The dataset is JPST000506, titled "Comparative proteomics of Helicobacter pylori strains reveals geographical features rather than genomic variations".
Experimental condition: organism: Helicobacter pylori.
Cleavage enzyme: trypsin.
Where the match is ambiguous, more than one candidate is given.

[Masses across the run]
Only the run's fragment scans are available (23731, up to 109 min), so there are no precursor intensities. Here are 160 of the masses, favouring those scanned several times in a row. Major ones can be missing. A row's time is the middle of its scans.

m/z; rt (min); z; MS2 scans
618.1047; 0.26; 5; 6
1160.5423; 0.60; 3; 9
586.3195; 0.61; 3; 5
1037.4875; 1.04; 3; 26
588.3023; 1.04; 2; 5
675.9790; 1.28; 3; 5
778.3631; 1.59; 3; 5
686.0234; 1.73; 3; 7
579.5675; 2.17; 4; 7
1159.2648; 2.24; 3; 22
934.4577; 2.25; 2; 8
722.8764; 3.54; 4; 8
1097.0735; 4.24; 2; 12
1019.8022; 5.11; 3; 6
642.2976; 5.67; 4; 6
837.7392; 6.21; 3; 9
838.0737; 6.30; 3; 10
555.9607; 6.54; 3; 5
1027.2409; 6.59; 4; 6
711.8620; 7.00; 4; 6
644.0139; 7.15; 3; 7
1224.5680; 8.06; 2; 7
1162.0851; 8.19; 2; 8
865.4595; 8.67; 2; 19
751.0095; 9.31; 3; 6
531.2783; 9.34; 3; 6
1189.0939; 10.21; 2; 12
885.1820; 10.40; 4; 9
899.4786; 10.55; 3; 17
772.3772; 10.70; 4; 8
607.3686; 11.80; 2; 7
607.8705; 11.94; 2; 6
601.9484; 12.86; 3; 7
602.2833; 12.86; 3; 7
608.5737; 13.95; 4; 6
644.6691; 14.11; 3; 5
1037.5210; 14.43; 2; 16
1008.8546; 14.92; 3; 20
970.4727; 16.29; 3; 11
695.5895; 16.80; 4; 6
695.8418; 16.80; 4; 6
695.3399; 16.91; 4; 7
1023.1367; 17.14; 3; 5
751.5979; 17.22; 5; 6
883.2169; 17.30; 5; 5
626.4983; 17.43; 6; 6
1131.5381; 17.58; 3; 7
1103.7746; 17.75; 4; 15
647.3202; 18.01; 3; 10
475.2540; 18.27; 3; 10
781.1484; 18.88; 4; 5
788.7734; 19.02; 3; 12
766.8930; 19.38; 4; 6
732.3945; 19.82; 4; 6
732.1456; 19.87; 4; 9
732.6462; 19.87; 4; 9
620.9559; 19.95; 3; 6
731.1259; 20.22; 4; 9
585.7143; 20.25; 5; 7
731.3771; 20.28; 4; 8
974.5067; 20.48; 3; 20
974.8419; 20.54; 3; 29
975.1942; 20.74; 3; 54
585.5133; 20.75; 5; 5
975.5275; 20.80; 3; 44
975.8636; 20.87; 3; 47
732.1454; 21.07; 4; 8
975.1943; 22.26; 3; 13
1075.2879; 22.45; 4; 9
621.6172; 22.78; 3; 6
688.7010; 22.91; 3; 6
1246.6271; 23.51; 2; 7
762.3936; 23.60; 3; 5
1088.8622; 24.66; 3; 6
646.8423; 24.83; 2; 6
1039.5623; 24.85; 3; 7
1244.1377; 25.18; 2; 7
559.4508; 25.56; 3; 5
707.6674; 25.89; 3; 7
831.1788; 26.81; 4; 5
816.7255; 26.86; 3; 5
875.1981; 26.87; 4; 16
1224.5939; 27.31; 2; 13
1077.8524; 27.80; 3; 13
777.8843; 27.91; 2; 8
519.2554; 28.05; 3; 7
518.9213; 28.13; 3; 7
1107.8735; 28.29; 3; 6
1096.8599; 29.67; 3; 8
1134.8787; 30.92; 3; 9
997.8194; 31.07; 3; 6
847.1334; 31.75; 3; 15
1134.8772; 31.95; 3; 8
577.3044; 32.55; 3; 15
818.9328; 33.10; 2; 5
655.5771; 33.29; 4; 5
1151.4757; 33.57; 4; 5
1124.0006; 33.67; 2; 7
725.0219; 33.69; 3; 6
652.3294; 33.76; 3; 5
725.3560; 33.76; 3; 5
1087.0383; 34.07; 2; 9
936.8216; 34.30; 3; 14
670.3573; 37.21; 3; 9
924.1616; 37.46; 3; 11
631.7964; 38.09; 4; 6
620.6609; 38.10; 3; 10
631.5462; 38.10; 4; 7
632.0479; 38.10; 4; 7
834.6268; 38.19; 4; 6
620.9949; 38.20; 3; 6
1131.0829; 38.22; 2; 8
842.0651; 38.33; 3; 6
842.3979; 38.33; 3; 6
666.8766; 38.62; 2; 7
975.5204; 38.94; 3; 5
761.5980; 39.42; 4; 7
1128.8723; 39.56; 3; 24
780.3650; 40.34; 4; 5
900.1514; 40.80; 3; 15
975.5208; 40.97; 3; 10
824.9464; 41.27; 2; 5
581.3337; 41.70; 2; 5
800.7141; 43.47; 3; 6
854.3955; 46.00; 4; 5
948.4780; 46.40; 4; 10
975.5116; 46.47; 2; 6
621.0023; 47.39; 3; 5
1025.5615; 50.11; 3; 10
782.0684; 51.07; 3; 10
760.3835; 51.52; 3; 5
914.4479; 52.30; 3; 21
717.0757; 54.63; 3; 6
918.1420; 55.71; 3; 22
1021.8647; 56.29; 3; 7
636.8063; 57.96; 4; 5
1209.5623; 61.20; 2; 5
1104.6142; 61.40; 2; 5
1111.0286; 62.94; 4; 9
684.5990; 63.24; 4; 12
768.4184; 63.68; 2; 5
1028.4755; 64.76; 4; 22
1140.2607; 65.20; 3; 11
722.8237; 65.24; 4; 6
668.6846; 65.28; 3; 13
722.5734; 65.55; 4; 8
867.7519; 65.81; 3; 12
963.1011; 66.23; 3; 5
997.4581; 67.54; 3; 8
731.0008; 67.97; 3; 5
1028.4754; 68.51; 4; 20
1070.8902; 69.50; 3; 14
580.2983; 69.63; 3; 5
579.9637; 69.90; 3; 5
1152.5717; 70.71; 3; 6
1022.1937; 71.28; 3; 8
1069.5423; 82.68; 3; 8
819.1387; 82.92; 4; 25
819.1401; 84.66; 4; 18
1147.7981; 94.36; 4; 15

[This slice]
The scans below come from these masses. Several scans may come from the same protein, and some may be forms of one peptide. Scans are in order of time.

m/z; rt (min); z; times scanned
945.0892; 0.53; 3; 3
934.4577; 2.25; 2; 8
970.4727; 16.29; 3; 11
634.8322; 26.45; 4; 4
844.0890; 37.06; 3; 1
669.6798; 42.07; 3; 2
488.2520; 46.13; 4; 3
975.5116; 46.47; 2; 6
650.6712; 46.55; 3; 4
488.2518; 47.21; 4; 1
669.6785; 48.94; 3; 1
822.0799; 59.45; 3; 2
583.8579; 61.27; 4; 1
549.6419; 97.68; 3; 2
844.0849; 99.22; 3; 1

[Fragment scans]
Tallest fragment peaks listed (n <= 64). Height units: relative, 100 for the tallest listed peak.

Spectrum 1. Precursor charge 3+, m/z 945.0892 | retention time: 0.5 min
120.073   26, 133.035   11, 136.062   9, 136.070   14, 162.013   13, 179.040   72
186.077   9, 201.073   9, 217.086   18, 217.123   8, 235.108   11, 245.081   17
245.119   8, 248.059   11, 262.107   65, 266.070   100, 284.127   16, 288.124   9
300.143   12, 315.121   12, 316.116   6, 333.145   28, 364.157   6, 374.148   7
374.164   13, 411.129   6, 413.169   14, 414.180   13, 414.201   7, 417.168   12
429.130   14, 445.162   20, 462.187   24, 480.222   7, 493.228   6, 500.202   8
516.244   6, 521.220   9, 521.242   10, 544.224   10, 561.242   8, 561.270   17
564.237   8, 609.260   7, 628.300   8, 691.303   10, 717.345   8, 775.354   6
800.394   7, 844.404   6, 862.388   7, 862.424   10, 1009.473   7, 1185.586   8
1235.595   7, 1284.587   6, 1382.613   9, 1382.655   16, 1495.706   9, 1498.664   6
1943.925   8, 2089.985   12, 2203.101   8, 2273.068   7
Matches:
  FNAEVFPWESKPHPFEFITTYSC(cam) (weak, 60%)
Source protein: Glutamine synthetase (glnA, P94845), if the peptide is right
Marked peaks:
120.073   26 [unassigned], 133.035   11 [unassigned], 136.062   9 [unassigned], 136.070   14 [unassigned], 162.013   13 [unassigned], 179.040   72 [unassigned]
186.077   9 [unassigned], 201.073   9 [unassigned], 217.086   18 [unassigned], 217.123   8 [unassigned], 235.108   11 [unassigned], 245.081   17 [unassigned]
245.119   8 [unassigned], 248.059   11 [unassigned], 262.107   65 [unassigned], 266.070   100 [unassigned], 284.127   16 [unassigned], 288.124   9 [unassigned]
300.143   12 [unassigned], 315.121   12 [unassigned], 316.116   6 [unassigned], 333.145   28 [unassigned], 364.157   6 [unassigned], 374.148   7 [unassigned]
374.164   13 [unassigned], 411.129   6 [y3-H2O], 413.169   14 [unassigned], 414.180   13 [unassigned], 414.201   7 [unassigned], 417.168   12 [unassigned]
429.130   14 [unassigned], 445.162   20 [unassigned], 462.187   24 [unassigned], 480.222   7 [unassigned], 493.228   6 [unassigned], 500.202   8 [unassigned]
516.244   6 [unassigned], 521.220   9 [unassigned], 521.242   10 [unassigned], 544.224   10 [unassigned], 561.242   8 [unassigned], 561.270   17 [b5]
564.237   8 [unassigned], 609.260   7 [unassigned], 628.300   8 [unassigned], 691.303   10 [b6-NH3], 717.345   8 [unassigned], 775.354   6 [unassigned]
800.394   7 [unassigned], 844.404   6 [unassigned], 862.388   7 [unassigned], 862.424   10 [unassigned], 1009.473   7 [unassigned], 1185.586   8 [unassigned]
1235.595   7 [unassigned], 1284.587   6 [unassigned], 1382.613   9 [unassigned], 1382.655   16 [unassigned], 1495.706   9 [unassigned], 1498.664   6 [y12]
1943.925   8 [unassigned], 2089.985   12 [b17], 2203.101   8 [b18], 2273.068   7 [y18]

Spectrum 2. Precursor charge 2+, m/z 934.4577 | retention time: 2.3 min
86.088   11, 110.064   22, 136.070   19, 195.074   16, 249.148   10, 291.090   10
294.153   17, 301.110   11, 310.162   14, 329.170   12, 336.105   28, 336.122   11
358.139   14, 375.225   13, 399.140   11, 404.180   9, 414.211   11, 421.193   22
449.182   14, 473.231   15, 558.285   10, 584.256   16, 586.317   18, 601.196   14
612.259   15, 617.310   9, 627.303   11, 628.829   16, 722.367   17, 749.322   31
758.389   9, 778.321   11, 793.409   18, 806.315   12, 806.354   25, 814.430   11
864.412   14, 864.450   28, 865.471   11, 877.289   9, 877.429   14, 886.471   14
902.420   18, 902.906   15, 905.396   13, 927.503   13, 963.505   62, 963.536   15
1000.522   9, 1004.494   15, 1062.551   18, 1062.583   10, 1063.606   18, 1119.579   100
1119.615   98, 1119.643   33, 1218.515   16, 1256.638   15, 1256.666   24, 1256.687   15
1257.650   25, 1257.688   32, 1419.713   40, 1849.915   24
Matches:
  N(deam)GYLYHGVVAAFAESLR (strong, 95%)
Source protein: Large ribosomal subunit protein uL18 (rplR, P56043)
Marked peaks:
86.088   11 [unassigned], 110.064   22 [unassigned], 136.070   19 [unassigned], 195.074   16 [unassigned], 249.148   10 [unassigned], 291.090   10 [unassigned]
294.153   17 [HGV internal], 301.110   11 [unassigned], 310.162   14 [unassigned], 329.170   12 [unassigned], 336.105   28 [unassigned], 336.122   11 [b3]
358.139   14 [unassigned], 375.225   13 [unassigned], 399.140   11 [unassigned], 404.180   9 [unassigned], 414.211   11 [LYH internal], 421.193   22 [unassigned]
449.182   14 [unassigned], 473.231   15 [unassigned], 558.285   10 [y5-NH3], 584.256   16 [unassigned], 586.317   18 [unassigned], 601.196   14 [unassigned]
612.259   15 [b5], 617.310   9 [unassigned], 627.303   11 [unassigned], 628.829   16 [y12²⁺], 722.367   17 [y6], 749.322   31 [b6]
758.389   9 [y14-NH3²⁺], 778.321   11 [unassigned], 793.409   18 [y7], 806.315   12 [unassigned], 806.354   25 [b7], 814.430   11 [unassigned]
864.412   14 [unassigned], 864.450   28 [y8], 865.471   11 [unassigned], 877.289   9 [unassigned], 877.429   14 [unassigned], 886.471   14 [unassigned]
902.420   18 [unassigned], 902.906   15 [unassigned], 905.396   13 [b8], 927.503   13 [unassigned], 963.505   62 [unassigned], 963.536   15 [y9]
1000.522   9 [unassigned], 1004.494   15 [b9], 1062.551   18 [unassigned], 1062.583   10 [y10], 1063.606   18 [unassigned], 1119.579   100 [unassigned]
1119.615   98 [y11], 1119.643   33 [unassigned], 1218.515   16 [unassigned], 1256.638   15 [unassigned], 1256.666   24 [y12], 1256.687   15 [unassigned]
1257.650   25 [unassigned], 1257.688   32 [unassigned], 1419.713   40 [y13], 1849.915   24 [unassigned]

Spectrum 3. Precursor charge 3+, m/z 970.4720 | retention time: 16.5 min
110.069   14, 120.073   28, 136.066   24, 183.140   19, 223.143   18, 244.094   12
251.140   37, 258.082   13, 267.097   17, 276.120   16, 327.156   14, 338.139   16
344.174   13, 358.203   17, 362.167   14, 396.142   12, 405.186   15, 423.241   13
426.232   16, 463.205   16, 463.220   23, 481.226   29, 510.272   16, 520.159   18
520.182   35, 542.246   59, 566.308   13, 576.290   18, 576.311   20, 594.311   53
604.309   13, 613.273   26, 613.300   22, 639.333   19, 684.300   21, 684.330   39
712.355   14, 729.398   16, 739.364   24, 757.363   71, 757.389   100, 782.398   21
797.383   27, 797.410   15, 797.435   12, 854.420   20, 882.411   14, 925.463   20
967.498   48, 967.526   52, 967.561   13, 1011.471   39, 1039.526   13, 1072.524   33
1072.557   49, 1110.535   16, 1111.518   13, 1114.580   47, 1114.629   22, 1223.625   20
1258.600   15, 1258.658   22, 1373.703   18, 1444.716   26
Matches:
  HLETLYPIFYTSADSVFQIAAHEEK (very strong, 99%)
Source protein: Phosphopentomutase (deoB, A0A2T6VR39)
Marked peaks:
110.069   14 [imm(H)], 120.073   28 [unassigned], 136.066   24 [unassigned], 183.140   19 [unassigned], 223.143   18 [unassigned], 244.094   12 [unassigned]
251.140   37 [unassigned], 258.082   13 [unassigned], 267.097   17 [unassigned], 276.120   16 [unassigned], 327.156   14 [unassigned], 338.139   16 [unassigned]
344.174   13 [unassigned], 358.203   17 [unassigned], 362.167   14 [unassigned], 396.142   12 [unassigned], 405.186   15 [unassigned], 423.241   13 [unassigned]
426.232   16 [unassigned], 463.205   16 [unassigned], 463.220   23 [unassigned], 481.226   29 [unassigned], 510.272   16 [unassigned], 520.159   18 [unassigned]
520.182   35 [unassigned], 542.246   59 [y4], 566.308   13 [unassigned], 576.290   18 [unassigned], 576.311   20 [b5-H2O], 594.311   53 [unassigned]
604.309   13 [unassigned], 613.273   26 [unassigned], 613.300   22 [y5], 639.333   19 [b10²⁺], 684.300   21 [unassigned], 684.330   39 [y6]
712.355   14 [unassigned], 729.398   16 [a6], 739.364   24 [b6-H2O], 757.363   71 [y14-H2O²⁺], 757.389   100 [b6], 782.398   21 [unassigned]
797.383   27 [unassigned], 797.410   15 [y7], 797.435   12 [unassigned], 854.420   20 [unassigned], 882.411   14 [unassigned], 925.463   20 [y8]
967.498   48 [unassigned], 967.526   52 [b8], 967.561   13 [unassigned], 1011.471   39 [unassigned], 1039.526   13 [unassigned], 1072.524   33 [unassigned]
1072.557   49 [y9], 1110.535   16 [unassigned], 1111.518   13 [unassigned], 1114.580   47 [b9], 1114.629   22 [unassigned], 1223.625   20 [unassigned]
1258.600   15 [unassigned], 1258.658   22 [y11], 1373.703   18 [unassigned], 1444.716   26 [y13]

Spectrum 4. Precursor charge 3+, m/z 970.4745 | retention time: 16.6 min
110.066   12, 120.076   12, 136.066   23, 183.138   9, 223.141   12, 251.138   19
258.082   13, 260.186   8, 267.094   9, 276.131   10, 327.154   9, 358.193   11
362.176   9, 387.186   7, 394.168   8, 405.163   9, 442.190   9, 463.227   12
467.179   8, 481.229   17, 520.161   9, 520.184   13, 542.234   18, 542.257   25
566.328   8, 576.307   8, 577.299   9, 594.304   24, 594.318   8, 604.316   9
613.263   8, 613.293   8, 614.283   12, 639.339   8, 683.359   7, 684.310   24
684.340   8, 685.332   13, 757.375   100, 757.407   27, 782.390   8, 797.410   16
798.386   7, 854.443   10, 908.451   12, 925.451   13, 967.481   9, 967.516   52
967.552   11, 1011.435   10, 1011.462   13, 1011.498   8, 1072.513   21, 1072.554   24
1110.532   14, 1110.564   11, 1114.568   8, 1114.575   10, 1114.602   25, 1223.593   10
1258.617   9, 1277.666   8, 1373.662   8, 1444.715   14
Same precursor as scan 3 and at about the same time. Recurring here: that scan's b9, b10²⁺, y4, y5, y6, y7, y9 and y13.
Matches:
  HLETLYPIFYTSADSVFQIAAHEEK (very strong, 99%)
Source protein: Phosphopentomutase (deoB, A0A2T6VR39)
Marked peaks:
110.066   12 [unassigned], 120.076   12 [unassigned], 136.066   23 [unassigned], 183.138   9 [unassigned], 223.141   12 [unassigned], 251.138   19 [unassigned]
258.082   13 [unassigned], 260.186   8 [unassigned], 267.094   9 [unassigned], 276.131   10 [unassigned], 327.154   9 [unassigned], 358.193   11 [unassigned]
362.176   9 [b3-H2O], 387.186   7 [y3-H2O], 394.168   8 [unassigned], 405.163   9 [unassigned], 442.190   9 [unassigned], 463.227   12 [b4-H2O]
467.179   8 [unassigned], 481.229   17 [unassigned], 520.161   9 [unassigned], 520.184   13 [unassigned], 542.234   18 [unassigned], 542.257   25 [y4]
566.328   8 [a5], 576.307   8 [b5-H2O], 577.299   9 [y10-H2O²⁺], 594.304   24 [unassigned], 594.318   8 [b5], 604.316   9 [unassigned]
613.263   8 [unassigned], 613.293   8 [y5], 614.283   12 [unassigned], 639.339   8 [b10²⁺], 683.359   7 [unassigned], 684.310   24 [unassigned]
684.340   8 [y6], 685.332   13 [unassigned], 757.375   100 [b6], 757.407   27 [unassigned], 782.390   8 [unassigned], 797.410   16 [y7]
798.386   7 [unassigned], 854.443   10 [b7], 908.451   12 [y8-NH3], 925.451   13 [unassigned], 967.481   9 [unassigned], 967.516   52 [b8]
967.552   11 [unassigned], 1011.435   10 [unassigned], 1011.462   13 [unassigned], 1011.498   8 [unassigned], 1072.513   21 [unassigned], 1072.554   24 [y9]
1110.532   14 [unassigned], 1110.564   11 [unassigned], 1114.568   8 [unassigned], 1114.575   10 [unassigned], 1114.602   25 [b9], 1223.593   10 [unassigned]
1258.617   9 [unassigned], 1277.666   8 [b10], 1373.662   8 [y12], 1444.715   14 [y13]

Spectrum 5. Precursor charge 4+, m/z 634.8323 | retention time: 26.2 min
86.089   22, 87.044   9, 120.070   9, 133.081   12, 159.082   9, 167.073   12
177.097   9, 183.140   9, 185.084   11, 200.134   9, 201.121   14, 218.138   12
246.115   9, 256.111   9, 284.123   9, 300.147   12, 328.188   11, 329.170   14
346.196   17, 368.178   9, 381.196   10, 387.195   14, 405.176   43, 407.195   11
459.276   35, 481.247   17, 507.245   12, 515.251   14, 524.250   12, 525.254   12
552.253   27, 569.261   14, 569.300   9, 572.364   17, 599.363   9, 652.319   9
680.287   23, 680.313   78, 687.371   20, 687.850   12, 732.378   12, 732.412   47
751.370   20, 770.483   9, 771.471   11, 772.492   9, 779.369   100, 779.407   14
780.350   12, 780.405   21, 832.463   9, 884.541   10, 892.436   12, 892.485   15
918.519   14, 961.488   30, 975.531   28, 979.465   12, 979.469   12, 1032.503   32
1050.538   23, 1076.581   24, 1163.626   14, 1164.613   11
Matches:
  (pyro)-QGVHFQVISALPSLTGSVC(cam)LLQAK (strong, 90%)
Source protein: a variant or close relative of Thiol peroxidase (tpx, Q9ZKE7)
Marked peaks:
86.089   22 [unassigned], 87.044   9 [unassigned], 120.070   9 [unassigned], 133.081   12 [unassigned], 159.082   9 [unassigned], 167.073   12 [unassigned]
177.097   9 [unassigned], 183.140   9 [unassigned], 185.084   11 [unassigned], 200.134   9 [unassigned], 201.121   14 [y2-NH3], 218.138   12 [unassigned]
246.115   9 [unassigned], 256.111   9 [unassigned], 284.123   9 [unassigned], 300.147   12 [unassigned], 328.188   11 [unassigned], 329.170   14 [unassigned]
346.196   17 [unassigned], 368.178   9 [unassigned], 381.196   10 [b7-H2O²⁺], 387.195   14 [unassigned], 405.176   43 [unassigned], 407.195   11 [unassigned]
459.276   35 [unassigned], 481.247   17 [b9-H2O²⁺], 507.245   12 [unassigned], 515.251   14 [unassigned], 524.250   12 [unassigned], 525.254   12 [unassigned]
552.253   27 [b5], 569.261   14 [unassigned], 569.300   9 [unassigned], 572.364   17 [unassigned], 599.363   9 [unassigned], 652.319   9 [a6]
680.287   23 [unassigned], 680.313   78 [b6], 687.371   20 [y13²⁺], 687.850   12 [unassigned], 732.378   12 [unassigned], 732.412   47 [y6]
751.370   20 [unassigned], 770.483   9 [unassigned], 771.471   11 [unassigned], 772.492   9 [unassigned], 779.369   100 [b7], 779.407   14 [unassigned]
780.350   12 [unassigned], 780.405   21 [unassigned], 832.463   9 [unassigned], 884.541   10 [unassigned], 892.436   12 [unassigned], 892.485   15 [b8]
918.519   14 [y8], 961.488   30 [b9-H2O], 975.531   28 [y9], 979.465   12 [unassigned], 979.469   12 [unassigned], 1032.503   32 [unassigned]
1050.538   23 [b10], 1076.581   24 [y10], 1163.626   14 [b11], 1164.613   11 [unassigned]

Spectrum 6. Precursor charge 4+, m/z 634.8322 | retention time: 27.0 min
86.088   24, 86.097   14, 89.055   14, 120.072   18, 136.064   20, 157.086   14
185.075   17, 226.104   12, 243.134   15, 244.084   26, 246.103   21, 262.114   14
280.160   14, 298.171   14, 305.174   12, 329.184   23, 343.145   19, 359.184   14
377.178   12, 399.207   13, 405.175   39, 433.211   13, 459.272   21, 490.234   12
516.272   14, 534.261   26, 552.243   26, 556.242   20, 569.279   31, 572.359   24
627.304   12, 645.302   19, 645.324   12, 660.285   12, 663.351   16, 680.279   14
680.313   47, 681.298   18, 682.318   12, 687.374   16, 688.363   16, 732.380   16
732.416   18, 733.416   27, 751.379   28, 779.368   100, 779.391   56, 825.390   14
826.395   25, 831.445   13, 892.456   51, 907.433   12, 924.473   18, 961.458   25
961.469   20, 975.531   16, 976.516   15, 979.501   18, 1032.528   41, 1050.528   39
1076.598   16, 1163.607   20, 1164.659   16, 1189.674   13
The same precursor as scan 5. The peaks in common include scan 5's b6, b10, b11, y6, y9, y10 and y13²⁺.
Matches:
  (pyro)-QGVHFQVISALPSLTGSVC(cam)LLQAK (strong, 90%)
Source protein: a variant or close relative of Thiol peroxidase (tpx, Q9ZKE7)
Marked peaks:
86.088   24 [unassigned], 86.097   14 [imm(L/I)], 89.055   14 [unassigned], 120.072   18 [unassigned], 136.064   20 [unassigned], 157.086   14 [unassigned]
185.075   17 [unassigned], 226.104   12 [unassigned], 243.134   15 [unassigned], 244.084   26 [unassigned], 246.103   21 [unassigned], 262.114   14 [unassigned]
280.160   14 [unassigned], 298.171   14 [unassigned], 305.174   12 [unassigned], 329.184   23 [y3-NH3], 343.145   19 [unassigned], 359.184   14 [unassigned]
377.178   12 [unassigned], 399.207   13 [unassigned], 405.175   39 [unassigned], 433.211   13 [unassigned], 459.272   21 [unassigned], 490.234   12 [unassigned]
516.272   14 [unassigned], 534.261   26 [unassigned], 552.243   26 [unassigned], 556.242   20 [unassigned], 569.279   31 [unassigned], 572.359   24 [unassigned]
627.304   12 [unassigned], 645.302   19 [unassigned], 645.324   12 [unassigned], 660.285   12 [unassigned], 663.351   16 [unassigned], 680.279   14 [unassigned]
680.313   47 [b6], 681.298   18 [unassigned], 682.318   12 [unassigned], 687.374   16 [y13²⁺], 688.363   16 [unassigned], 732.380   16 [unassigned]
732.416   18 [y6], 733.416   27 [unassigned], 751.379   28 [unassigned], 779.368   100 [unassigned], 779.391   56 [b7], 825.390   14 [unassigned]
826.395   25 [unassigned], 831.445   13 [unassigned], 892.456   51 [b8], 907.433   12 [unassigned], 924.473   18 [unassigned], 961.458   25 [unassigned]
961.469   20 [unassigned], 975.531   16 [y9], 976.516   15 [unassigned], 979.501   18 [b9], 1032.528   41 [b10-H2O], 1050.528   39 [b10]
1076.598   16 [y10], 1163.607   20 [b11], 1164.659   16 [unassigned], 1189.674   13 [y11]

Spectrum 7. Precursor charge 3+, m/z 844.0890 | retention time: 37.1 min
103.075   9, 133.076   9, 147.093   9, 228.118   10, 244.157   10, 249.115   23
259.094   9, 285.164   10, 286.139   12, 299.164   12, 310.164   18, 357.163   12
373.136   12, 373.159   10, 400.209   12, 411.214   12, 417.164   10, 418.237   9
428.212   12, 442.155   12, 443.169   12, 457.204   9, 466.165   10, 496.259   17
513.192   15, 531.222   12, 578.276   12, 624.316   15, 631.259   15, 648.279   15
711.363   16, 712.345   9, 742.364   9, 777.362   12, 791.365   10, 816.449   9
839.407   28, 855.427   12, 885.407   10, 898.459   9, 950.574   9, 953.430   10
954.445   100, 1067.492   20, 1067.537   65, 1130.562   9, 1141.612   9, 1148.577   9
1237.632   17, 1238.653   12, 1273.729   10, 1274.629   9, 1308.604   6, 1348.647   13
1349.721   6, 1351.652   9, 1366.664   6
Matches:
  EFNSAVFTGLVQGIIDQSQSVYK (weak, 60%)
Source protein: Outer membrane protein (B0X41_00140, A0AB36KI59), if the peptide is right
Marked peaks:
103.075   9 [unassigned], 133.076   9 [unassigned], 147.093   9 [unassigned], 228.118   10 [unassigned], 244.157   10 [unassigned], 249.115   23 [unassigned]
259.094   9 [unassigned], 285.164   10 [unassigned], 286.139   12 [unassigned], 299.164   12 [unassigned], 310.164   18 [unassigned], 357.163   12 [unassigned]
373.136   12 [unassigned], 373.159   10 [unassigned], 400.209   12 [unassigned], 411.214   12 [y7-H2O²⁺], 417.164   10 [unassigned], 418.237   9 [unassigned]
428.212   12 [unassigned], 442.155   12 [unassigned], 443.169   12 [unassigned], 457.204   9 [unassigned], 466.165   10 [unassigned], 496.259   17 [unassigned]
513.192   15 [unassigned], 531.222   12 [b5-H2O], 578.276   12 [unassigned], 624.316   15 [unassigned], 631.259   15 [unassigned], 648.279   15 [unassigned]
711.363   16 [y6], 712.345   9 [unassigned], 742.364   9 [unassigned], 777.362   12 [unassigned], 791.365   10 [unassigned], 816.449   9 [unassigned]
839.407   28 [unassigned], 855.427   12 [unassigned], 885.407   10 [unassigned], 898.459   9 [unassigned], 950.574   9 [unassigned], 953.430   10 [b9]
954.445   100 [y8], 1067.492   20 [unassigned], 1067.537   65 [y9], 1130.562   9 [unassigned], 1141.612   9 [unassigned], 1148.577   9 [unassigned]
1237.632   17 [y11], 1238.653   12 [unassigned], 1273.729   10 [unassigned], 1274.629   9 [unassigned], 1308.604   6 [unassigned], 1348.647   13 [unassigned]
1349.721   6 [unassigned], 1351.652   9 [unassigned], 1366.664   6 [unassigned]

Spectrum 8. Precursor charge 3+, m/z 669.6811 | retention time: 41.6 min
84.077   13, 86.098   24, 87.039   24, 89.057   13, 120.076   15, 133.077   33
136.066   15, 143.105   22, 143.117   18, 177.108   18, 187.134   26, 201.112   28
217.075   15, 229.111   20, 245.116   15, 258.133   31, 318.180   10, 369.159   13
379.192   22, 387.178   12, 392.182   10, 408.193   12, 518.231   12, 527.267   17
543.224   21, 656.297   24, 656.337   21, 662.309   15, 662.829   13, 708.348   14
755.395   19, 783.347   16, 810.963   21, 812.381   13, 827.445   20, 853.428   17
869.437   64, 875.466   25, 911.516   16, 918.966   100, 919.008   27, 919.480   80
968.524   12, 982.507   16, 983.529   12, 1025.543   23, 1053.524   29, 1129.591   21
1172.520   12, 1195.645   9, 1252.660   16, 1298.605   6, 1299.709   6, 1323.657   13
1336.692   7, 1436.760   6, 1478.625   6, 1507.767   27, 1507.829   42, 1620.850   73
Matches:
  GLSELALH(cam)FLGGVLC(cam)HAR (strong, 90%)
Source protein: a variant or close relative of Glutamine synthetase (glnA, P94845)
Marked peaks:
84.077   13 [unassigned], 86.098   24 [imm(L/I)], 87.039   24 [unassigned], 89.057   13 [unassigned], 120.076   15 [unassigned], 133.077   33 [unassigned]
136.066   15 [unassigned], 143.105   22 [unassigned], 143.117   18 [a2], 177.108   18 [unassigned], 187.134   26 [unassigned], 201.112   28 [unassigned]
217.075   15 [unassigned], 229.111   20 [unassigned], 245.116   15 [unassigned], 258.133   31 [unassigned], 318.180   10 [FLG internal], 369.159   13 [unassigned]
379.192   22 [unassigned], 387.178   12 [unassigned], 392.182   10 [unassigned], 408.193   12 [unassigned], 518.231   12 [unassigned], 527.267   17 [unassigned]
543.224   21 [unassigned], 656.297   24 [unassigned], 656.337   21 [y5], 662.309   15 [unassigned], 662.829   13 [unassigned], 708.348   14 [unassigned]
755.395   19 [y6], 783.347   16 [unassigned], 810.963   21 [unassigned], 812.381   13 [unassigned], 827.445   20 [unassigned], 853.428   17 [unassigned]
869.437   64 [y8], 875.466   25 [y15²⁺], 911.516   16 [unassigned], 918.966   100 [y16²⁺], 919.008   27 [unassigned], 919.480   80 [unassigned]
968.524   12 [unassigned], 982.507   16 [y9], 983.529   12 [unassigned], 1025.543   23 [b9], 1053.524   29 [unassigned], 1129.591   21 [y10]
1172.520   12 [unassigned], 1195.645   9 [b11], 1252.660   16 [b12], 1298.605   6 [unassigned], 1299.709   6 [unassigned], 1323.657   13 [y11]
1336.692   7 [unassigned], 1436.760   6 [y12], 1478.625   6 [unassigned], 1507.767   27 [y13], 1507.829   42 [unassigned], 1620.850   73 [y14]

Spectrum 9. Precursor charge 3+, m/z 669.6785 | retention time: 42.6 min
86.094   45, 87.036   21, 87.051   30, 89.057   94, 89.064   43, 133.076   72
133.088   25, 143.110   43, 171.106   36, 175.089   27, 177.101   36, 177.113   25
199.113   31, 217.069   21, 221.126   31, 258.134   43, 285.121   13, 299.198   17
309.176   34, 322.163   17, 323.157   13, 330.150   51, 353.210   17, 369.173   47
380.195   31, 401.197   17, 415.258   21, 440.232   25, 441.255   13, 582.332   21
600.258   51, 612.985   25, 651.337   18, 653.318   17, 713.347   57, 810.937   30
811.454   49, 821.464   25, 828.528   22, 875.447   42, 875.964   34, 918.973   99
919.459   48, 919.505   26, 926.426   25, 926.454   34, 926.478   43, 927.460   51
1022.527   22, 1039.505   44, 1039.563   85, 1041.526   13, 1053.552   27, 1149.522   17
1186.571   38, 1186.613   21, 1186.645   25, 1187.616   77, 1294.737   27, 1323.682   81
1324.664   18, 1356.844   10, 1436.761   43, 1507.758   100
The same precursor as scan 8. A modification may sit on another residue here, which would move the fragments between the two sites. The peaks in common include that scan's y11, y12 and y16²⁺.
Matches:
  GLSELALHFLGGVLC(cam)H(cam)AR (moderate, 70%)
Source protein: a variant or close relative of Glutamine synthetase (glnA, P94845), if the peptide is right
Marked peaks:
86.094   45 [imm(L/I)], 87.036   21 [unassigned], 87.051   30 [unassigned], 89.057   94 [unassigned], 89.064   43 [unassigned], 133.076   72 [unassigned]
133.088   25 [unassigned], 143.110   43 [unassigned], 171.106   36 [unassigned], 175.089   27 [unassigned], 177.101   36 [unassigned], 177.113   25 [unassigned]
199.113   31 [unassigned], 217.069   21 [unassigned], 221.126   31 [unassigned], 258.134   43 [unassigned], 285.121   13 [unassigned], 299.198   17 [unassigned]
309.176   34 [unassigned], 322.163   17 [unassigned], 323.157   13 [unassigned], 330.150   51 [unassigned], 353.210   17 [unassigned], 369.173   47 [b4-H2O]
380.195   31 [unassigned], 401.197   17 [unassigned], 415.258   21 [unassigned], 440.232   25 [y3], 441.255   13 [unassigned], 582.332   21 [unassigned]
600.258   51 [y4], 612.985   25 [y16³⁺], 651.337   18 [unassigned], 653.318   17 [unassigned], 713.347   57 [y5], 810.937   30 [y14²⁺]
811.454   49 [unassigned], 821.464   25 [b8], 828.528   22 [unassigned], 875.447   42 [unassigned], 875.964   34 [unassigned], 918.973   99 [y16²⁺]
919.459   48 [unassigned], 919.505   26 [unassigned], 926.426   25 [unassigned], 926.454   34 [y8], 926.478   43 [unassigned], 927.460   51 [unassigned]
1022.527   22 [y9-NH3], 1039.505   44 [unassigned], 1039.563   85 [y9], 1041.526   13 [unassigned], 1053.552   27 [unassigned], 1149.522   17 [unassigned]
1186.571   38 [unassigned], 1186.613   21 [y10], 1186.645   25 [unassigned], 1187.616   77 [unassigned], 1294.737   27 [b13], 1323.682   81 [y11]
1324.664   18 [unassigned], 1356.844   10 [unassigned], 1436.761   43 [y12], 1507.758   100 [unassigned]

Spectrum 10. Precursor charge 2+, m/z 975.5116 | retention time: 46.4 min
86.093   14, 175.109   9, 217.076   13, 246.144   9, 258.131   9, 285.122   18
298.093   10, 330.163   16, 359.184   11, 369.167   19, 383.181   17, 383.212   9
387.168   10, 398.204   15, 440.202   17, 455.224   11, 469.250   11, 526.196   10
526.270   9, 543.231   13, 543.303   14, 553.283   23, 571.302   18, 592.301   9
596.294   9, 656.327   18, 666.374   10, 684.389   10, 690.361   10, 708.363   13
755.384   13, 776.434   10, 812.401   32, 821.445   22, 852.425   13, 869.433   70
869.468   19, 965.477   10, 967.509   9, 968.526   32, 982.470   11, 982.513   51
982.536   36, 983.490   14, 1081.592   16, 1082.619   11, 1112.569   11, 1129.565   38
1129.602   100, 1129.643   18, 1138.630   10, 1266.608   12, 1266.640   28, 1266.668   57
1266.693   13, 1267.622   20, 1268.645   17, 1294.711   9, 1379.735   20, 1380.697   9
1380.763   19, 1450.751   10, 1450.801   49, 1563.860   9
Against scan 8, this peptide measures about 57.01 Da lighter. Shared peaks include that scan's y5, y6, y8 and y10. Moved by the same mass: that scan's b9 to 968.526, b11 to 1138.630, y11 to 1266.640, y12 to 1379.735, y13 to 1450.751.
Matches:
  GLSELALHFLGGVLC(cam)HAR (very strong, 99%)
Source protein: a variant or close relative of Glutamine synthetase (glnA, P94845)
Marked peaks:
86.093   14 [imm(L/I)], 175.109   9 [unassigned], 217.076   13 [unassigned], 246.144   9 [unassigned], 258.131   9 [unassigned], 285.122   18 [unassigned]
298.093   10 [unassigned], 330.163   16 [LSE internal], 359.184   11 [unassigned], 369.167   19 [unassigned], 383.181   17 [unassigned], 383.212   9 [y3]
387.168   10 [unassigned], 398.204   15 [unassigned], 440.202   17 [unassigned], 455.224   11 [unassigned], 469.250   11 [ALHF internal], 526.196   10 [unassigned]
526.270   9 [unassigned], 543.231   13 [unassigned], 543.303   14 [unassigned], 553.283   23 [unassigned], 571.302   18 [b6], 592.301   9 [unassigned]
596.294   9 [unassigned], 656.327   18 [y5], 666.374   10 [b7-H2O], 684.389   10 [b7], 690.361   10 [y12²⁺], 708.363   13 [unassigned]
755.384   13 [y6], 776.434   10 [unassigned], 812.401   32 [y7], 821.445   22 [b8], 852.425   13 [y8-NH3], 869.433   70 [y8]
869.468   19 [unassigned], 965.477   10 [y9-NH3], 967.509   9 [unassigned], 968.526   32 [b9], 982.470   11 [unassigned], 982.513   51 [unassigned]
982.536   36 [y9], 983.490   14 [unassigned], 1081.592   16 [b10], 1082.619   11 [unassigned], 1112.569   11 [y10-NH3], 1129.565   38 [unassigned]
1129.602   100 [y10], 1129.643   18 [unassigned], 1138.630   10 [b11], 1266.608   12 [unassigned], 1266.640   28 [y11], 1266.668   57 [unassigned]
1266.693   13 [unassigned], 1267.622   20 [unassigned], 1268.645   17 [unassigned], 1294.711   9 [b13], 1379.735   20 [y12], 1380.697   9 [unassigned]
1380.763   19 [unassigned], 1450.751   10 [y13], 1450.801   49 [unassigned], 1563.860   9 [y14]

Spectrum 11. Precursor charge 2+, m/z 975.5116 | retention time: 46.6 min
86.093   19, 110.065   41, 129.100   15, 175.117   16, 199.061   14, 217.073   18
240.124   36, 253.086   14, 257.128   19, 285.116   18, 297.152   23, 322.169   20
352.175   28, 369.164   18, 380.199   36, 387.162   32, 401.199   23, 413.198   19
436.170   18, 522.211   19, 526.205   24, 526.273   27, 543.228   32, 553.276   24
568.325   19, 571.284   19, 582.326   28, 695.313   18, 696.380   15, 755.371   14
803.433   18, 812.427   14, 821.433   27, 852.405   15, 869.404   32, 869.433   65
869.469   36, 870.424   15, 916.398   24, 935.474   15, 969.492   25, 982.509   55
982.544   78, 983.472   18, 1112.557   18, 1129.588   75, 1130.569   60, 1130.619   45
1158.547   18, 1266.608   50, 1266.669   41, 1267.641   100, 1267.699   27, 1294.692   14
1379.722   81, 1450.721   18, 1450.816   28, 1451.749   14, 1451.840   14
Same precursor as scan 10 and at about the same time. The peaks in common include scan 10's b8, b13, y8, y10 and y12.
Matches:
  GLSELALHFLGGVLC(cam)HAR (strong, 90%)
Source protein: a variant or close relative of Glutamine synthetase (glnA, P94845)
Marked peaks:
86.093   19 [imm(L/I)], 110.065   41 [unassigned], 129.100   15 [unassigned], 175.117   16 [y1], 199.061   14 [unassigned], 217.073   18 [unassigned]
240.124   36 [unassigned], 253.086   14 [unassigned], 257.128   19 [unassigned], 285.116   18 [unassigned], 297.152   23 [unassigned], 322.169   20 [unassigned]
352.175   28 [unassigned], 369.164   18 [unassigned], 380.199   36 [unassigned], 387.162   32 [unassigned], 401.199   23 [SELA internal], 413.198   19 [unassigned]
436.170   18 [unassigned], 522.211   19 [unassigned], 526.205   24 [y4-NH3], 526.273   27 [unassigned], 543.228   32 [unassigned], 553.276   24 [unassigned]
568.325   19 [unassigned], 571.284   19 [unassigned], 582.326   28 [unassigned], 695.313   18 [unassigned], 696.380   15 [unassigned], 755.371   14 [unassigned]
803.433   18 [b8-H2O], 812.427   14 [y7], 821.433   27 [b8], 852.405   15 [y8-NH3], 869.404   32 [unassigned], 869.433   65 [y8]
869.469   36 [unassigned], 870.424   15 [unassigned], 916.398   24 [unassigned], 935.474   15 [unassigned], 969.492   25 [unassigned], 982.509   55 [y9]
982.544   78 [unassigned], 983.472   18 [unassigned], 1112.557   18 [y10-NH3], 1129.588   75 [y10], 1130.569   60 [unassigned], 1130.619   45 [unassigned]
1158.547   18 [unassigned], 1266.608   50 [unassigned], 1266.669   41 [y11], 1267.641   100 [unassigned], 1267.699   27 [unassigned], 1294.692   14 [b13]
1379.722   81 [y12], 1450.721   18 [unassigned], 1450.816   28 [unassigned], 1451.749   14 [unassigned], 1451.840   14 [unassigned]

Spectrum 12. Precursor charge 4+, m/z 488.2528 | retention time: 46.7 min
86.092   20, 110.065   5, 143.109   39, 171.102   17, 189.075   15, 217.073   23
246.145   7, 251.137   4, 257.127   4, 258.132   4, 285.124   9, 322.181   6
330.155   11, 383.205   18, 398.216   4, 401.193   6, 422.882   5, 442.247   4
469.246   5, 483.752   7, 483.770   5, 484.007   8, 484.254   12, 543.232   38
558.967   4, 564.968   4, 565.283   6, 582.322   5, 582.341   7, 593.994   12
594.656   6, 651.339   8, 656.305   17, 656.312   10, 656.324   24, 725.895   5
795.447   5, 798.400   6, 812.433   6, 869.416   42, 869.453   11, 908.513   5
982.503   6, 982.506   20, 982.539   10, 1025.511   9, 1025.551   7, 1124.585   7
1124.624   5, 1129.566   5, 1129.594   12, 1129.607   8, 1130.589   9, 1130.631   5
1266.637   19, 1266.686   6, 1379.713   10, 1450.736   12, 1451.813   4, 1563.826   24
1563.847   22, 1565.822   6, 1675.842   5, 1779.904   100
Same neutral mass as scan 10, at another charge and at about the same time. Recurring here: scan 10's y5, y8, y9, y10, y11, y12, y13 and y14.
Matches:
  GLSELALHFLGGVLC(cam)HAR (very strong, 99%)
Source protein: a variant or close relative of Glutamine synthetase (glnA, P94845)
Marked peaks:
86.092   20 [unassigned], 110.065   5 [unassigned], 143.109   39 [unassigned], 171.102   17 [unassigned], 189.075   15 [unassigned], 217.073   23 [unassigned]
246.145   7 [unassigned], 251.137   4 [unassigned], 257.127   4 [unassigned], 258.132   4 [unassigned], 285.124   9 [unassigned], 322.181   6 [unassigned]
330.155   11 [unassigned], 383.205   18 [y3], 398.216   4 [LHF internal], 401.193   6 [unassigned], 422.882   5 [y11³⁺], 442.247   4 [unassigned]
469.246   5 [unassigned], 483.752   7 [unassigned], 483.770   5 [parent-H2O⁴⁺], 484.007   8 [parent-NH3⁴⁺], 484.254   12 [y13³⁺], 543.232   38 [y4]
558.967   4 [unassigned], 564.968   4 [y15³⁺], 565.283   6 [unassigned], 582.322   5 [unassigned], 582.341   7 [unassigned], 593.994   12 [unassigned]
594.656   6 [unassigned], 651.339   8 [unassigned], 656.305   17 [unassigned], 656.312   10 [unassigned], 656.324   24 [y5], 725.895   5 [y13²⁺]
795.447   5 [unassigned], 798.400   6 [unassigned], 812.433   6 [y7], 869.416   42 [unassigned], 869.453   11 [y8], 908.513   5 [unassigned]
982.503   6 [unassigned], 982.506   20 [unassigned], 982.539   10 [y9], 1025.511   9 [unassigned], 1025.551   7 [unassigned], 1124.585   7 [unassigned]
1124.624   5 [unassigned], 1129.566   5 [unassigned], 1129.594   12 [y10], 1129.607   8 [unassigned], 1130.589   9 [y10 13C], 1130.631   5 [unassigned]
1266.637   19 [y11], 1266.686   6 [unassigned], 1379.713   10 [y12], 1450.736   12 [y13], 1451.813   4 [unassigned], 1563.826   24 [unassigned]
1563.847   22 [y14], 1565.822   6 [unassigned], 1675.842   5 [y15-NH3], 1779.904   100 [y16]

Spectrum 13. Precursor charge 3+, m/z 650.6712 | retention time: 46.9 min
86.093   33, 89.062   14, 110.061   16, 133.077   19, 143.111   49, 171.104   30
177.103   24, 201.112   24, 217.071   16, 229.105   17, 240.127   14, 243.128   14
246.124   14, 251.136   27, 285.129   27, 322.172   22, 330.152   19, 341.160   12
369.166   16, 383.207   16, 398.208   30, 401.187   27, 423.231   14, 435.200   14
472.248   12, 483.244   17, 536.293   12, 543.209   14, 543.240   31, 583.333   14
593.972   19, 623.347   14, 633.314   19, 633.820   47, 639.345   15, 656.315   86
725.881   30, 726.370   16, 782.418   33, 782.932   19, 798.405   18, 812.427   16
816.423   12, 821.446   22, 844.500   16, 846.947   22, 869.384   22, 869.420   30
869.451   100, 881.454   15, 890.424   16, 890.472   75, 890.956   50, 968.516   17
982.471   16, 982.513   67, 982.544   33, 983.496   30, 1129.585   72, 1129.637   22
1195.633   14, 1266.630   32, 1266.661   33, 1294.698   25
Same neutral mass as scan 12, in a different charge state and at about the same time. Shared peaks include scan 12's y3, y4, y5, y7, y8, y10, y11 and y13²⁺.
Matches:
  GLSELALHFLGGVLC(cam)HAR (very strong, 99%)
Source protein: a variant or close relative of Glutamine synthetase (glnA, P94845)
Marked peaks:
86.093   33 [imm(L/I)], 89.062   14 [unassigned], 110.061   16 [unassigned], 133.077   19 [unassigned], 143.111   49 [unassigned], 171.104   30 [unassigned]
177.103   24 [unassigned], 201.112   24 [unassigned], 217.071   16 [unassigned], 229.105   17 [unassigned], 240.127   14 [unassigned], 243.128   14 [unassigned]
246.124   14 [unassigned], 251.136   27 [unassigned], 285.129   27 [unassigned], 322.172   22 [unassigned], 330.152   19 [unassigned], 341.160   12 [unassigned]
369.166   16 [unassigned], 383.207   16 [y3], 398.208   30 [y7-NH3²⁺], 401.187   27 [unassigned], 423.231   14 [unassigned], 435.200   14 [unassigned]
472.248   12 [unassigned], 483.244   17 [y9-NH3²⁺], 536.293   12 [unassigned], 543.209   14 [unassigned], 543.240   31 [y4], 583.333   14 [unassigned]
593.972   19 [unassigned], 623.347   14 [unassigned], 633.314   19 [unassigned], 633.820   47 [y11²⁺], 639.345   15 [unassigned], 656.315   86 [y5]
725.881   30 [y13²⁺], 726.370   16 [unassigned], 782.418   33 [y14²⁺], 782.932   19 [unassigned], 798.405   18 [unassigned], 812.427   16 [y7]
816.423   12 [unassigned], 821.446   22 [b8], 844.500   16 [unassigned], 846.947   22 [y15²⁺], 869.384   22 [unassigned], 869.420   30 [unassigned]
869.451   100 [y8], 881.454   15 [y16-H2O²⁺], 890.424   16 [unassigned], 890.472   75 [y16²⁺], 890.956   50 [unassigned], 968.516   17 [b9]
982.471   16 [unassigned], 982.513   67 [y9], 982.544   33 [unassigned], 983.496   30 [unassigned], 1129.585   72 [y10], 1129.637   22 [unassigned]
1195.633   14 [b12], 1266.630   32 [unassigned], 1266.661   33 [y11], 1294.698   25 [b13]

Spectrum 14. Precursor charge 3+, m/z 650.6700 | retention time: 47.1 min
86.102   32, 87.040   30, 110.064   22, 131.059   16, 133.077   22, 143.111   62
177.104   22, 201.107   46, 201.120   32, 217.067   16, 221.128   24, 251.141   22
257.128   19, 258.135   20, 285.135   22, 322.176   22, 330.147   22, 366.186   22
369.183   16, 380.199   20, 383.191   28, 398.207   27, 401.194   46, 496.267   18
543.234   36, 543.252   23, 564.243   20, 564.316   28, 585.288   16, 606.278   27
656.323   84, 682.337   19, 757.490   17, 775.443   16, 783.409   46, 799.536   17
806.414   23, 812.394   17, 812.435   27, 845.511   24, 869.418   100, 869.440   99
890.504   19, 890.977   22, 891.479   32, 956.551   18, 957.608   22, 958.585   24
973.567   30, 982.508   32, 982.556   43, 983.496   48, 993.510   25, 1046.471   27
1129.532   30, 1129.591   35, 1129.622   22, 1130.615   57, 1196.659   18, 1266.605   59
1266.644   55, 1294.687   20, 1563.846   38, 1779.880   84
Same precursor as scan 13 and at about the same time. Recurring here: that scan's y4, y5, y7, y8, y9, y10 and y11.
Matches:
  GLSELALHFLGGVLC(cam)HAR (strong, 90%)
Source protein: a variant or close relative of Glutamine synthetase (glnA, P94845)
Marked peaks:
86.102   32 [unassigned], 87.040   30 [unassigned], 110.064   22 [unassigned], 131.059   16 [unassigned], 133.077   22 [unassigned], 143.111   62 [unassigned]
177.104   22 [unassigned], 201.107   46 [unassigned], 201.120   32 [unassigned], 217.067   16 [unassigned], 221.128   24 [unassigned], 251.141   22 [unassigned]
257.128   19 [unassigned], 258.135   20 [unassigned], 285.135   22 [unassigned], 322.176   22 [unassigned], 330.147   22 [unassigned], 366.186   22 [y3-NH3]
369.183   16 [b4-H2O], 380.199   20 [unassigned], 383.191   28 [unassigned], 398.207   27 [y7-NH3²⁺], 401.194   46 [unassigned], 496.267   18 [unassigned]
543.234   36 [unassigned], 543.252   23 [y4], 564.243   20 [unassigned], 564.316   28 [unassigned], 585.288   16 [unassigned], 606.278   27 [unassigned]
656.323   84 [y5], 682.337   19 [unassigned], 757.490   17 [unassigned], 775.443   16 [unassigned], 783.409   46 [unassigned], 799.536   17 [unassigned]
806.414   23 [unassigned], 812.394   17 [unassigned], 812.435   27 [y7], 845.511   24 [unassigned], 869.418   100 [unassigned], 869.440   99 [y8]
890.504   19 [unassigned], 890.977   22 [unassigned], 891.479   32 [unassigned], 956.551   18 [unassigned], 957.608   22 [unassigned], 958.585   24 [unassigned]
973.567   30 [unassigned], 982.508   32 [y9], 982.556   43 [unassigned], 983.496   48 [unassigned], 993.510   25 [unassigned], 1046.471   27 [unassigned]
1129.532   30 [unassigned], 1129.591   35 [y10], 1129.622   22 [unassigned], 1130.615   57 [unassigned], 1196.659   18 [unassigned], 1266.605   59 [unassigned]
1266.644   55 [y11], 1294.687   20 [unassigned], 1563.846   38 [y14], 1779.880   84 [unassigned]

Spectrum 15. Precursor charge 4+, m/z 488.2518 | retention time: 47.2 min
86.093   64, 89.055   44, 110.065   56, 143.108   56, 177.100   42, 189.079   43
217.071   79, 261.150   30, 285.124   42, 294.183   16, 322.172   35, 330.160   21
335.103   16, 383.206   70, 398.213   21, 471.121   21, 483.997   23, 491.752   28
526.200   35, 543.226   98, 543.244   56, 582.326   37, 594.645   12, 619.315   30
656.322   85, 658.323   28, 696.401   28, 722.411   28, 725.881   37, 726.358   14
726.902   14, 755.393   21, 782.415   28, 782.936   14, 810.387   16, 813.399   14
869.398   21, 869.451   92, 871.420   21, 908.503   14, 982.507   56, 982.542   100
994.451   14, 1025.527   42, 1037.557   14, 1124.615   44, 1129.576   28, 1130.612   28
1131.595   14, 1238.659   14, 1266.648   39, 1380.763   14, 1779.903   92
The same precursor as scan 12. Recurring here: that scan's y4, y5, y8, y9, y10, y11, y13²⁺ and y16.
Matches:
  GLSELALHFLGGVLC(cam)HAR (very strong, 99%)
Source protein: a variant or close relative of Glutamine synthetase (glnA, P94845)
Marked peaks:
86.093   64 [imm(L/I)], 89.055   44 [unassigned], 110.065   56 [unassigned], 143.108   56 [unassigned], 177.100   42 [unassigned], 189.079   43 [unassigned]
217.071   79 [unassigned], 261.150   30 [unassigned], 285.124   42 [unassigned], 294.183   16 [unassigned], 322.172   35 [unassigned], 330.160   21 [unassigned]
335.103   16 [unassigned], 383.206   70 [y3], 398.213   21 [unassigned], 471.121   21 [unassigned], 483.997   23 [parent-NH3⁴⁺], 491.752   28 [unassigned]
526.200   35 [unassigned], 543.226   98 [unassigned], 543.244   56 [y4], 582.326   37 [unassigned], 594.645   12 [unassigned], 619.315   30 [unassigned]
656.322   85 [y5], 658.323   28 [unassigned], 696.401   28 [unassigned], 722.411   28 [unassigned], 725.881   37 [y13²⁺], 726.358   14 [unassigned]
726.902   14 [unassigned], 755.393   21 [y6], 782.415   28 [y14²⁺], 782.936   14 [unassigned], 810.387   16 [unassigned], 813.399   14 [unassigned]
869.398   21 [unassigned], 869.451   92 [y8], 871.420   21 [unassigned], 908.503   14 [unassigned], 982.507   56 [unassigned], 982.542   100 [y9]
994.451   14 [unassigned], 1025.527   42 [unassigned], 1037.557   14 [unassigned], 1124.615   44 [unassigned], 1129.576   28 [y10], 1130.612   28 [unassigned]
1131.595   14 [unassigned], 1238.659   14 [unassigned], 1266.648   39 [y11], 1380.763   14 [unassigned], 1779.903   92 [y16]

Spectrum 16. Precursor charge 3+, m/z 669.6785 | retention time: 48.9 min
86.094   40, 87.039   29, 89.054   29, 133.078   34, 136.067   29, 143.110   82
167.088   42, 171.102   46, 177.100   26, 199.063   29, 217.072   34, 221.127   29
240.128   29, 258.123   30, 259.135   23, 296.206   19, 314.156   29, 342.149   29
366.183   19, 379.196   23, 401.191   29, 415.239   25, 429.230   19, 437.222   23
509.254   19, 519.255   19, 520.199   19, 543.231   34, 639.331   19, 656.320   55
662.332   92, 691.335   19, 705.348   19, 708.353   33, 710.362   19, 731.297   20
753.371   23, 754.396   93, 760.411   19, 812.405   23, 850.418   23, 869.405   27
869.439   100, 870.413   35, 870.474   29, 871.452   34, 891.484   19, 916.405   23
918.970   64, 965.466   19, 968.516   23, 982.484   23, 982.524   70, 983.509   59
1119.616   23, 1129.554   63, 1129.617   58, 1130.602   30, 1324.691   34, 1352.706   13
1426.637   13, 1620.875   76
Matches:
  GLSELALH(cam)FLGGVLC(cam)HAR (weak, 40%)
Source protein: a variant or close relative of Glutamine synthetase (glnA, P94845), if the peptide is right
Marked peaks:
86.094   40 [imm(L/I)], 87.039   29 [unassigned], 89.054   29 [unassigned], 133.078   34 [unassigned], 136.067   29 [unassigned], 143.110   82 [unassigned]
167.088   42 [unassigned], 171.102   46 [unassigned], 177.100   26 [unassigned], 199.063   29 [unassigned], 217.072   34 [unassigned], 221.127   29 [unassigned]
240.128   29 [b3-H2O], 258.123   30 [unassigned], 259.135   23 [unassigned], 296.206   19 [unassigned], 314.156   29 [unassigned], 342.149   29 [unassigned]
366.183   19 [y3-NH3], 379.196   23 [unassigned], 401.191   29 [unassigned], 415.239   25 [unassigned], 429.230   19 [unassigned], 437.222   23 [unassigned]
509.254   19 [unassigned], 519.255   19 [unassigned], 520.199   19 [unassigned], 543.231   34 [y4], 639.331   19 [unassigned], 656.320   55 [y5]
662.332   92 [y11²⁺], 691.335   19 [unassigned], 705.348   19 [unassigned], 708.353   33 [unassigned], 710.362   19 [y12-NH3²⁺], 731.297   20 [unassigned]
753.371   23 [unassigned], 754.396   93 [y13²⁺], 760.411   19 [unassigned], 812.405   23 [y7], 850.418   23 [unassigned], 869.405   27 [unassigned]
869.439   100 [y8], 870.413   35 [unassigned], 870.474   29 [unassigned], 871.452   34 [unassigned], 891.484   19 [unassigned], 916.405   23 [unassigned]
918.970   64 [y16²⁺], 965.466   19 [unassigned], 968.516   23 [unassigned], 982.484   23 [unassigned], 982.524   70 [y9], 983.509   59 [unassigned]
1119.616   23 [unassigned], 1129.554   63 [unassigned], 1129.617   58 [unassigned], 1130.602   30 [unassigned], 1324.691   34 [unassigned], 1352.706   13 [unassigned]
1426.637   13 [unassigned], 1620.875   76 [y14]

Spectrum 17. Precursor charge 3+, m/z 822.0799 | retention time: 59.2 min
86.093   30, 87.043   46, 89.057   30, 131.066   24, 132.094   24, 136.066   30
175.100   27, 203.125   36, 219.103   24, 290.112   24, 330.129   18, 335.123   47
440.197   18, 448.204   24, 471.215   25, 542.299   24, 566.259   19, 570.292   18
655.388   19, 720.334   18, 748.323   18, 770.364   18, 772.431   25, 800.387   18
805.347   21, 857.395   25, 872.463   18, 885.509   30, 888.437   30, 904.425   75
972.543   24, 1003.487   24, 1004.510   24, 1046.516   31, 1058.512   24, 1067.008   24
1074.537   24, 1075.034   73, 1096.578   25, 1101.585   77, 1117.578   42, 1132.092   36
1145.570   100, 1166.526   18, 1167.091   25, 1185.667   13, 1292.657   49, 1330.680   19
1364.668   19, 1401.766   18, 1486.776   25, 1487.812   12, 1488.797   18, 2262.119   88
Matches:
  NGYLYHGVVAAFAESLRENGIAL (very strong, 99%)
Source protein: Large ribosomal subunit protein uL18 (rplR, P56043)
Marked peaks:
86.093   30 [unassigned], 87.043   46 [unassigned], 89.057   30 [unassigned], 131.066   24 [unassigned], 132.094   24 [unassigned], 136.066   30 [unassigned]
175.100   27 [unassigned], 203.125   36 [unassigned], 219.103   24 [unassigned], 290.112   24 [unassigned], 330.129   18 [unassigned], 335.123   47 [unassigned]
440.197   18 [unassigned], 448.204   24 [unassigned], 471.215   25 [unassigned], 542.299   24 [y10-H2O²⁺], 566.259   19 [unassigned], 570.292   18 [unassigned]
655.388   19 [unassigned], 720.334   18 [unassigned], 748.323   18 [unassigned], 770.364   18 [unassigned], 772.431   25 [y7], 800.387   18 [unassigned]
805.347   21 [b7], 857.395   25 [unassigned], 872.463   18 [unassigned], 885.509   30 [y8], 888.437   30 [unassigned], 904.425   75 [b8]
972.543   24 [y9], 1003.487   24 [b9], 1004.510   24 [unassigned], 1046.516   31 [b19²⁺], 1058.512   24 [unassigned], 1067.008   24 [unassigned]
1074.537   24 [b10], 1075.034   73 [b20²⁺], 1096.578   25 [unassigned], 1101.585   77 [y10], 1117.578   42 [a11], 1132.092   36 [unassigned]
1145.570   100 [b11], 1166.526   18 [unassigned], 1167.091   25 [b22²⁺], 1185.667   13 [unassigned], 1292.657   49 [b12], 1330.680   19 [unassigned]
1364.668   19 [unassigned], 1401.766   18 [unassigned], 1486.776   25 [unassigned], 1487.812   12 [unassigned], 1488.797   18 [unassigned], 2262.119   88 [b21]

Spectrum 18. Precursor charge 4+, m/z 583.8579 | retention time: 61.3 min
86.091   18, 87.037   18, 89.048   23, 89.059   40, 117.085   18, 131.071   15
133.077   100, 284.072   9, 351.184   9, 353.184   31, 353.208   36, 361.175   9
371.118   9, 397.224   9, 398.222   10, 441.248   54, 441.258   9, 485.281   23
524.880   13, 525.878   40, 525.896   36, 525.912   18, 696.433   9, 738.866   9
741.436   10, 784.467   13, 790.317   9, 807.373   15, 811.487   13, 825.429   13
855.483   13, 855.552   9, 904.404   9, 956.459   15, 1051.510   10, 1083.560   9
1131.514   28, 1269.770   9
Matches: unassigned

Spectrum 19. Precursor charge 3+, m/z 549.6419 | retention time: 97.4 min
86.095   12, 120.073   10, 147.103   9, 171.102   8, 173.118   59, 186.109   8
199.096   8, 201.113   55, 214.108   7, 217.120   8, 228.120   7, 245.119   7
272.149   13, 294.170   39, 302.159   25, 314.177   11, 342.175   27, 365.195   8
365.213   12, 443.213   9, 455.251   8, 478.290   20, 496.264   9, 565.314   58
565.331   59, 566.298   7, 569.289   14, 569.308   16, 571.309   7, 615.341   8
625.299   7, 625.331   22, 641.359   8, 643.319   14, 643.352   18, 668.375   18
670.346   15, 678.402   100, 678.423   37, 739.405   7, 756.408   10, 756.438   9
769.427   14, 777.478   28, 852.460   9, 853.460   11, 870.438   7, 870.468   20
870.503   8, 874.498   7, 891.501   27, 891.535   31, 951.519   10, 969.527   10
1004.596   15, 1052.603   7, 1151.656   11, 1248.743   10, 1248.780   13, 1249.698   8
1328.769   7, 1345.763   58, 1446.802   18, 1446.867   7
Matches:
  SLTPPFLNVLSLAFK (very strong, 99%)
Source protein: Uncharacterized protein (F7218_05970, A0A7K1P129)
Marked peaks:
86.095   12 [imm(L/I)], 120.073   10 [unassigned], 147.103   9 [unassigned], 171.102   8 [unassigned], 173.118   59 [unassigned], 186.109   8 [unassigned]
199.096   8 [unassigned], 201.113   55 [unassigned], 214.108   7 [unassigned], 217.120   8 [unassigned], 228.120   7 [unassigned], 245.119   7 [unassigned]
272.149   13 [unassigned], 294.170   39 [unassigned], 302.159   25 [unassigned], 314.177   11 [unassigned], 342.175   27 [unassigned], 365.195   8 [unassigned]
365.213   12 [y3], 443.213   9 [unassigned], 455.251   8 [unassigned], 478.290   20 [unassigned], 496.264   9 [unassigned], 565.314   58 [unassigned]
565.331   59 [y5], 566.298   7 [unassigned], 569.289   14 [unassigned], 569.308   16 [PPFLN internal], 571.309   7 [unassigned], 615.341   8 [unassigned]
625.299   7 [unassigned], 625.331   22 [b6-H2O], 641.359   8 [unassigned], 643.319   14 [unassigned], 643.352   18 [b6], 668.375   18 [PPFLNV internal]
670.346   15 [unassigned], 678.402   100 [unassigned], 678.423   37 [y6], 739.405   7 [unassigned], 756.408   10 [unassigned], 756.438   9 [b7]
769.427   14 [unassigned], 777.478   28 [y7], 852.460   9 [b8-H2O], 853.460   11 [b8-NH3], 870.438   7 [unassigned], 870.468   20 [b8]
870.503   8 [unassigned], 874.498   7 [y8-NH3], 891.501   27 [unassigned], 891.535   31 [y8], 951.519   10 [b9-H2O], 969.527   10 [b9]
1004.596   15 [y9], 1052.603   7 [unassigned], 1151.656   11 [b11-H2O], 1248.743   10 [y11], 1248.780   13 [unassigned], 1249.698   8 [unassigned]
1328.769   7 [y12-NH3], 1345.763   58 [y12], 1446.802   18 [y13], 1446.867   7 [unassigned]

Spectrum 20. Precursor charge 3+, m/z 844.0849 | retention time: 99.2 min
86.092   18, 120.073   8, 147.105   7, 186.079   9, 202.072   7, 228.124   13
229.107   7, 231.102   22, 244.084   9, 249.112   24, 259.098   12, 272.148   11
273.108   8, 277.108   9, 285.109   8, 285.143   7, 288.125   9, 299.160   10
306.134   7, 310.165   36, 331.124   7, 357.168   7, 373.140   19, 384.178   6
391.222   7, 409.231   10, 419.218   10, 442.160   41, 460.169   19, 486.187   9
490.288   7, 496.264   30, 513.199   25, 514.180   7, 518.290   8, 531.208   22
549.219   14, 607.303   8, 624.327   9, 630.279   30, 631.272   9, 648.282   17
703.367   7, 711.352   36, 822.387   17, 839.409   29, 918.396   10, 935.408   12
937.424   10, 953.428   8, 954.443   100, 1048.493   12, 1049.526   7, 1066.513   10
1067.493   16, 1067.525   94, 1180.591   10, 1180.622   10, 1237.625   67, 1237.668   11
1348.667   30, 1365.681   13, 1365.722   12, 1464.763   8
Matches:
  EFNSAVFTGLVQGIIDQSQSVYK (strong, 90%)
Source protein: Outer membrane protein (B0X41_00140, A0AB36KI59)
Marked peaks:
86.092   18 [unassigned], 120.073   8 [unassigned], 147.105   7 [unassigned], 186.079   9 [unassigned], 202.072   7 [unassigned], 228.124   13 [unassigned]
229.107   7 [unassigned], 231.102   22 [unassigned], 244.084   9 [unassigned], 249.112   24 [unassigned], 259.098   12 [unassigned], 272.148   11 [unassigned]
273.108   8 [unassigned], 277.108   9 [unassigned], 285.109   8 [unassigned], 285.143   7 [unassigned], 288.125   9 [unassigned], 299.160   10 [unassigned]
306.134   7 [unassigned], 310.165   36 [unassigned], 331.124   7 [DQS internal], 357.168   7 [unassigned], 373.140   19 [b3-H2O], 384.178   6 [unassigned]
391.222   7 [unassigned], 409.231   10 [unassigned], 419.218   10 [unassigned], 442.160   41 [unassigned], 460.169   19 [b4-H2O], 486.187   9 [unassigned]
490.288   7 [unassigned], 496.264   30 [y4], 513.199   25 [unassigned], 514.180   7 [unassigned], 518.290   8 [unassigned], 531.208   22 [b5-H2O]
549.219   14 [b5], 607.303   8 [y5-NH3], 624.327   9 [y5], 630.279   30 [b6-H2O], 631.272   9 [b6-NH3], 648.282   17 [b6]
703.367   7 [unassigned], 711.352   36 [y6], 822.387   17 [y7-NH3], 839.409   29 [y7], 918.396   10 [unassigned], 935.408   12 [b9-H2O]
937.424   10 [y8-NH3], 953.428   8 [b9], 954.443   100 [y8], 1048.493   12 [b10-H2O], 1049.526   7 [y9-H2O], 1066.513   10 [b10]
1067.493   16 [unassigned], 1067.525   94 [y9], 1180.591   10 [unassigned], 1180.622   10 [y10], 1237.625   67 [y11], 1237.668   11 [unassigned]
1348.667   30 [y12-NH3], 1365.681   13 [y12], 1365.722   12 [unassigned], 1464.763   8 [y13]

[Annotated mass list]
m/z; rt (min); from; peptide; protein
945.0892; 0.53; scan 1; FNAEVFPWESKPHPFEFITTYSC(cam) (uncertain); glnA, if the peptide is right
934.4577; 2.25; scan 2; N(deam)GYLYHGVVAAFAESLR; rplR
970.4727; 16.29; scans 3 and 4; HLETLYPIFYTSADSVFQIAAHEEK; deoB
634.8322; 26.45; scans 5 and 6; (pyro)-QGVHFQVISALPSLTGSVC(cam)LLQAK; a variant or close relative of tpx
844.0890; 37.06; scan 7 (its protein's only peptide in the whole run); EFNSAVFTGLVQGIIDQSQSVYK (uncertain); Outer membrane protein (A0AB36KI59), if the peptide is right (rests on one peptide)
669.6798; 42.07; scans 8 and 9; GLSELALH(cam)FLGGVLC(cam)HAR; a variant or close relative of glnA
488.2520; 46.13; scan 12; GLSELALHFLGGVLC(cam)HAR; a variant or close relative of glnA
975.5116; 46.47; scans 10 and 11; GLSELALHFLGGVLC(cam)HAR; a variant or close relative of glnA
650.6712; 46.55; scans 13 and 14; GLSELALHFLGGVLC(cam)HAR; a variant or close relative of glnA
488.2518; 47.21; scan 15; GLSELALHFLGGVLC(cam)HAR; a variant or close relative of glnA
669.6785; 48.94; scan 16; GLSELALH(cam)FLGGVLC(cam)HAR (only a guess); a variant or close relative of glnA, if the peptide is right
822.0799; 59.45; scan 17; NGYLYHGVVAAFAESLRENGIAL; rplR
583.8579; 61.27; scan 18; unknown; -
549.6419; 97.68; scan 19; SLTPPFLNVLSLAFK; Uncharacterized protein (A0A7K1P129)
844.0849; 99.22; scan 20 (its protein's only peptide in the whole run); EFNSAVFTGLVQGIIDQSQSVYK; Outer membrane protein (A0AB36KI59) (rests on one peptide)

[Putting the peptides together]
- Scans 2 and 17: 2 peptides of Large ribosomal subunit protein uL18 (rplR, P56043). These scans cover residues 97-119 of its 119 residues.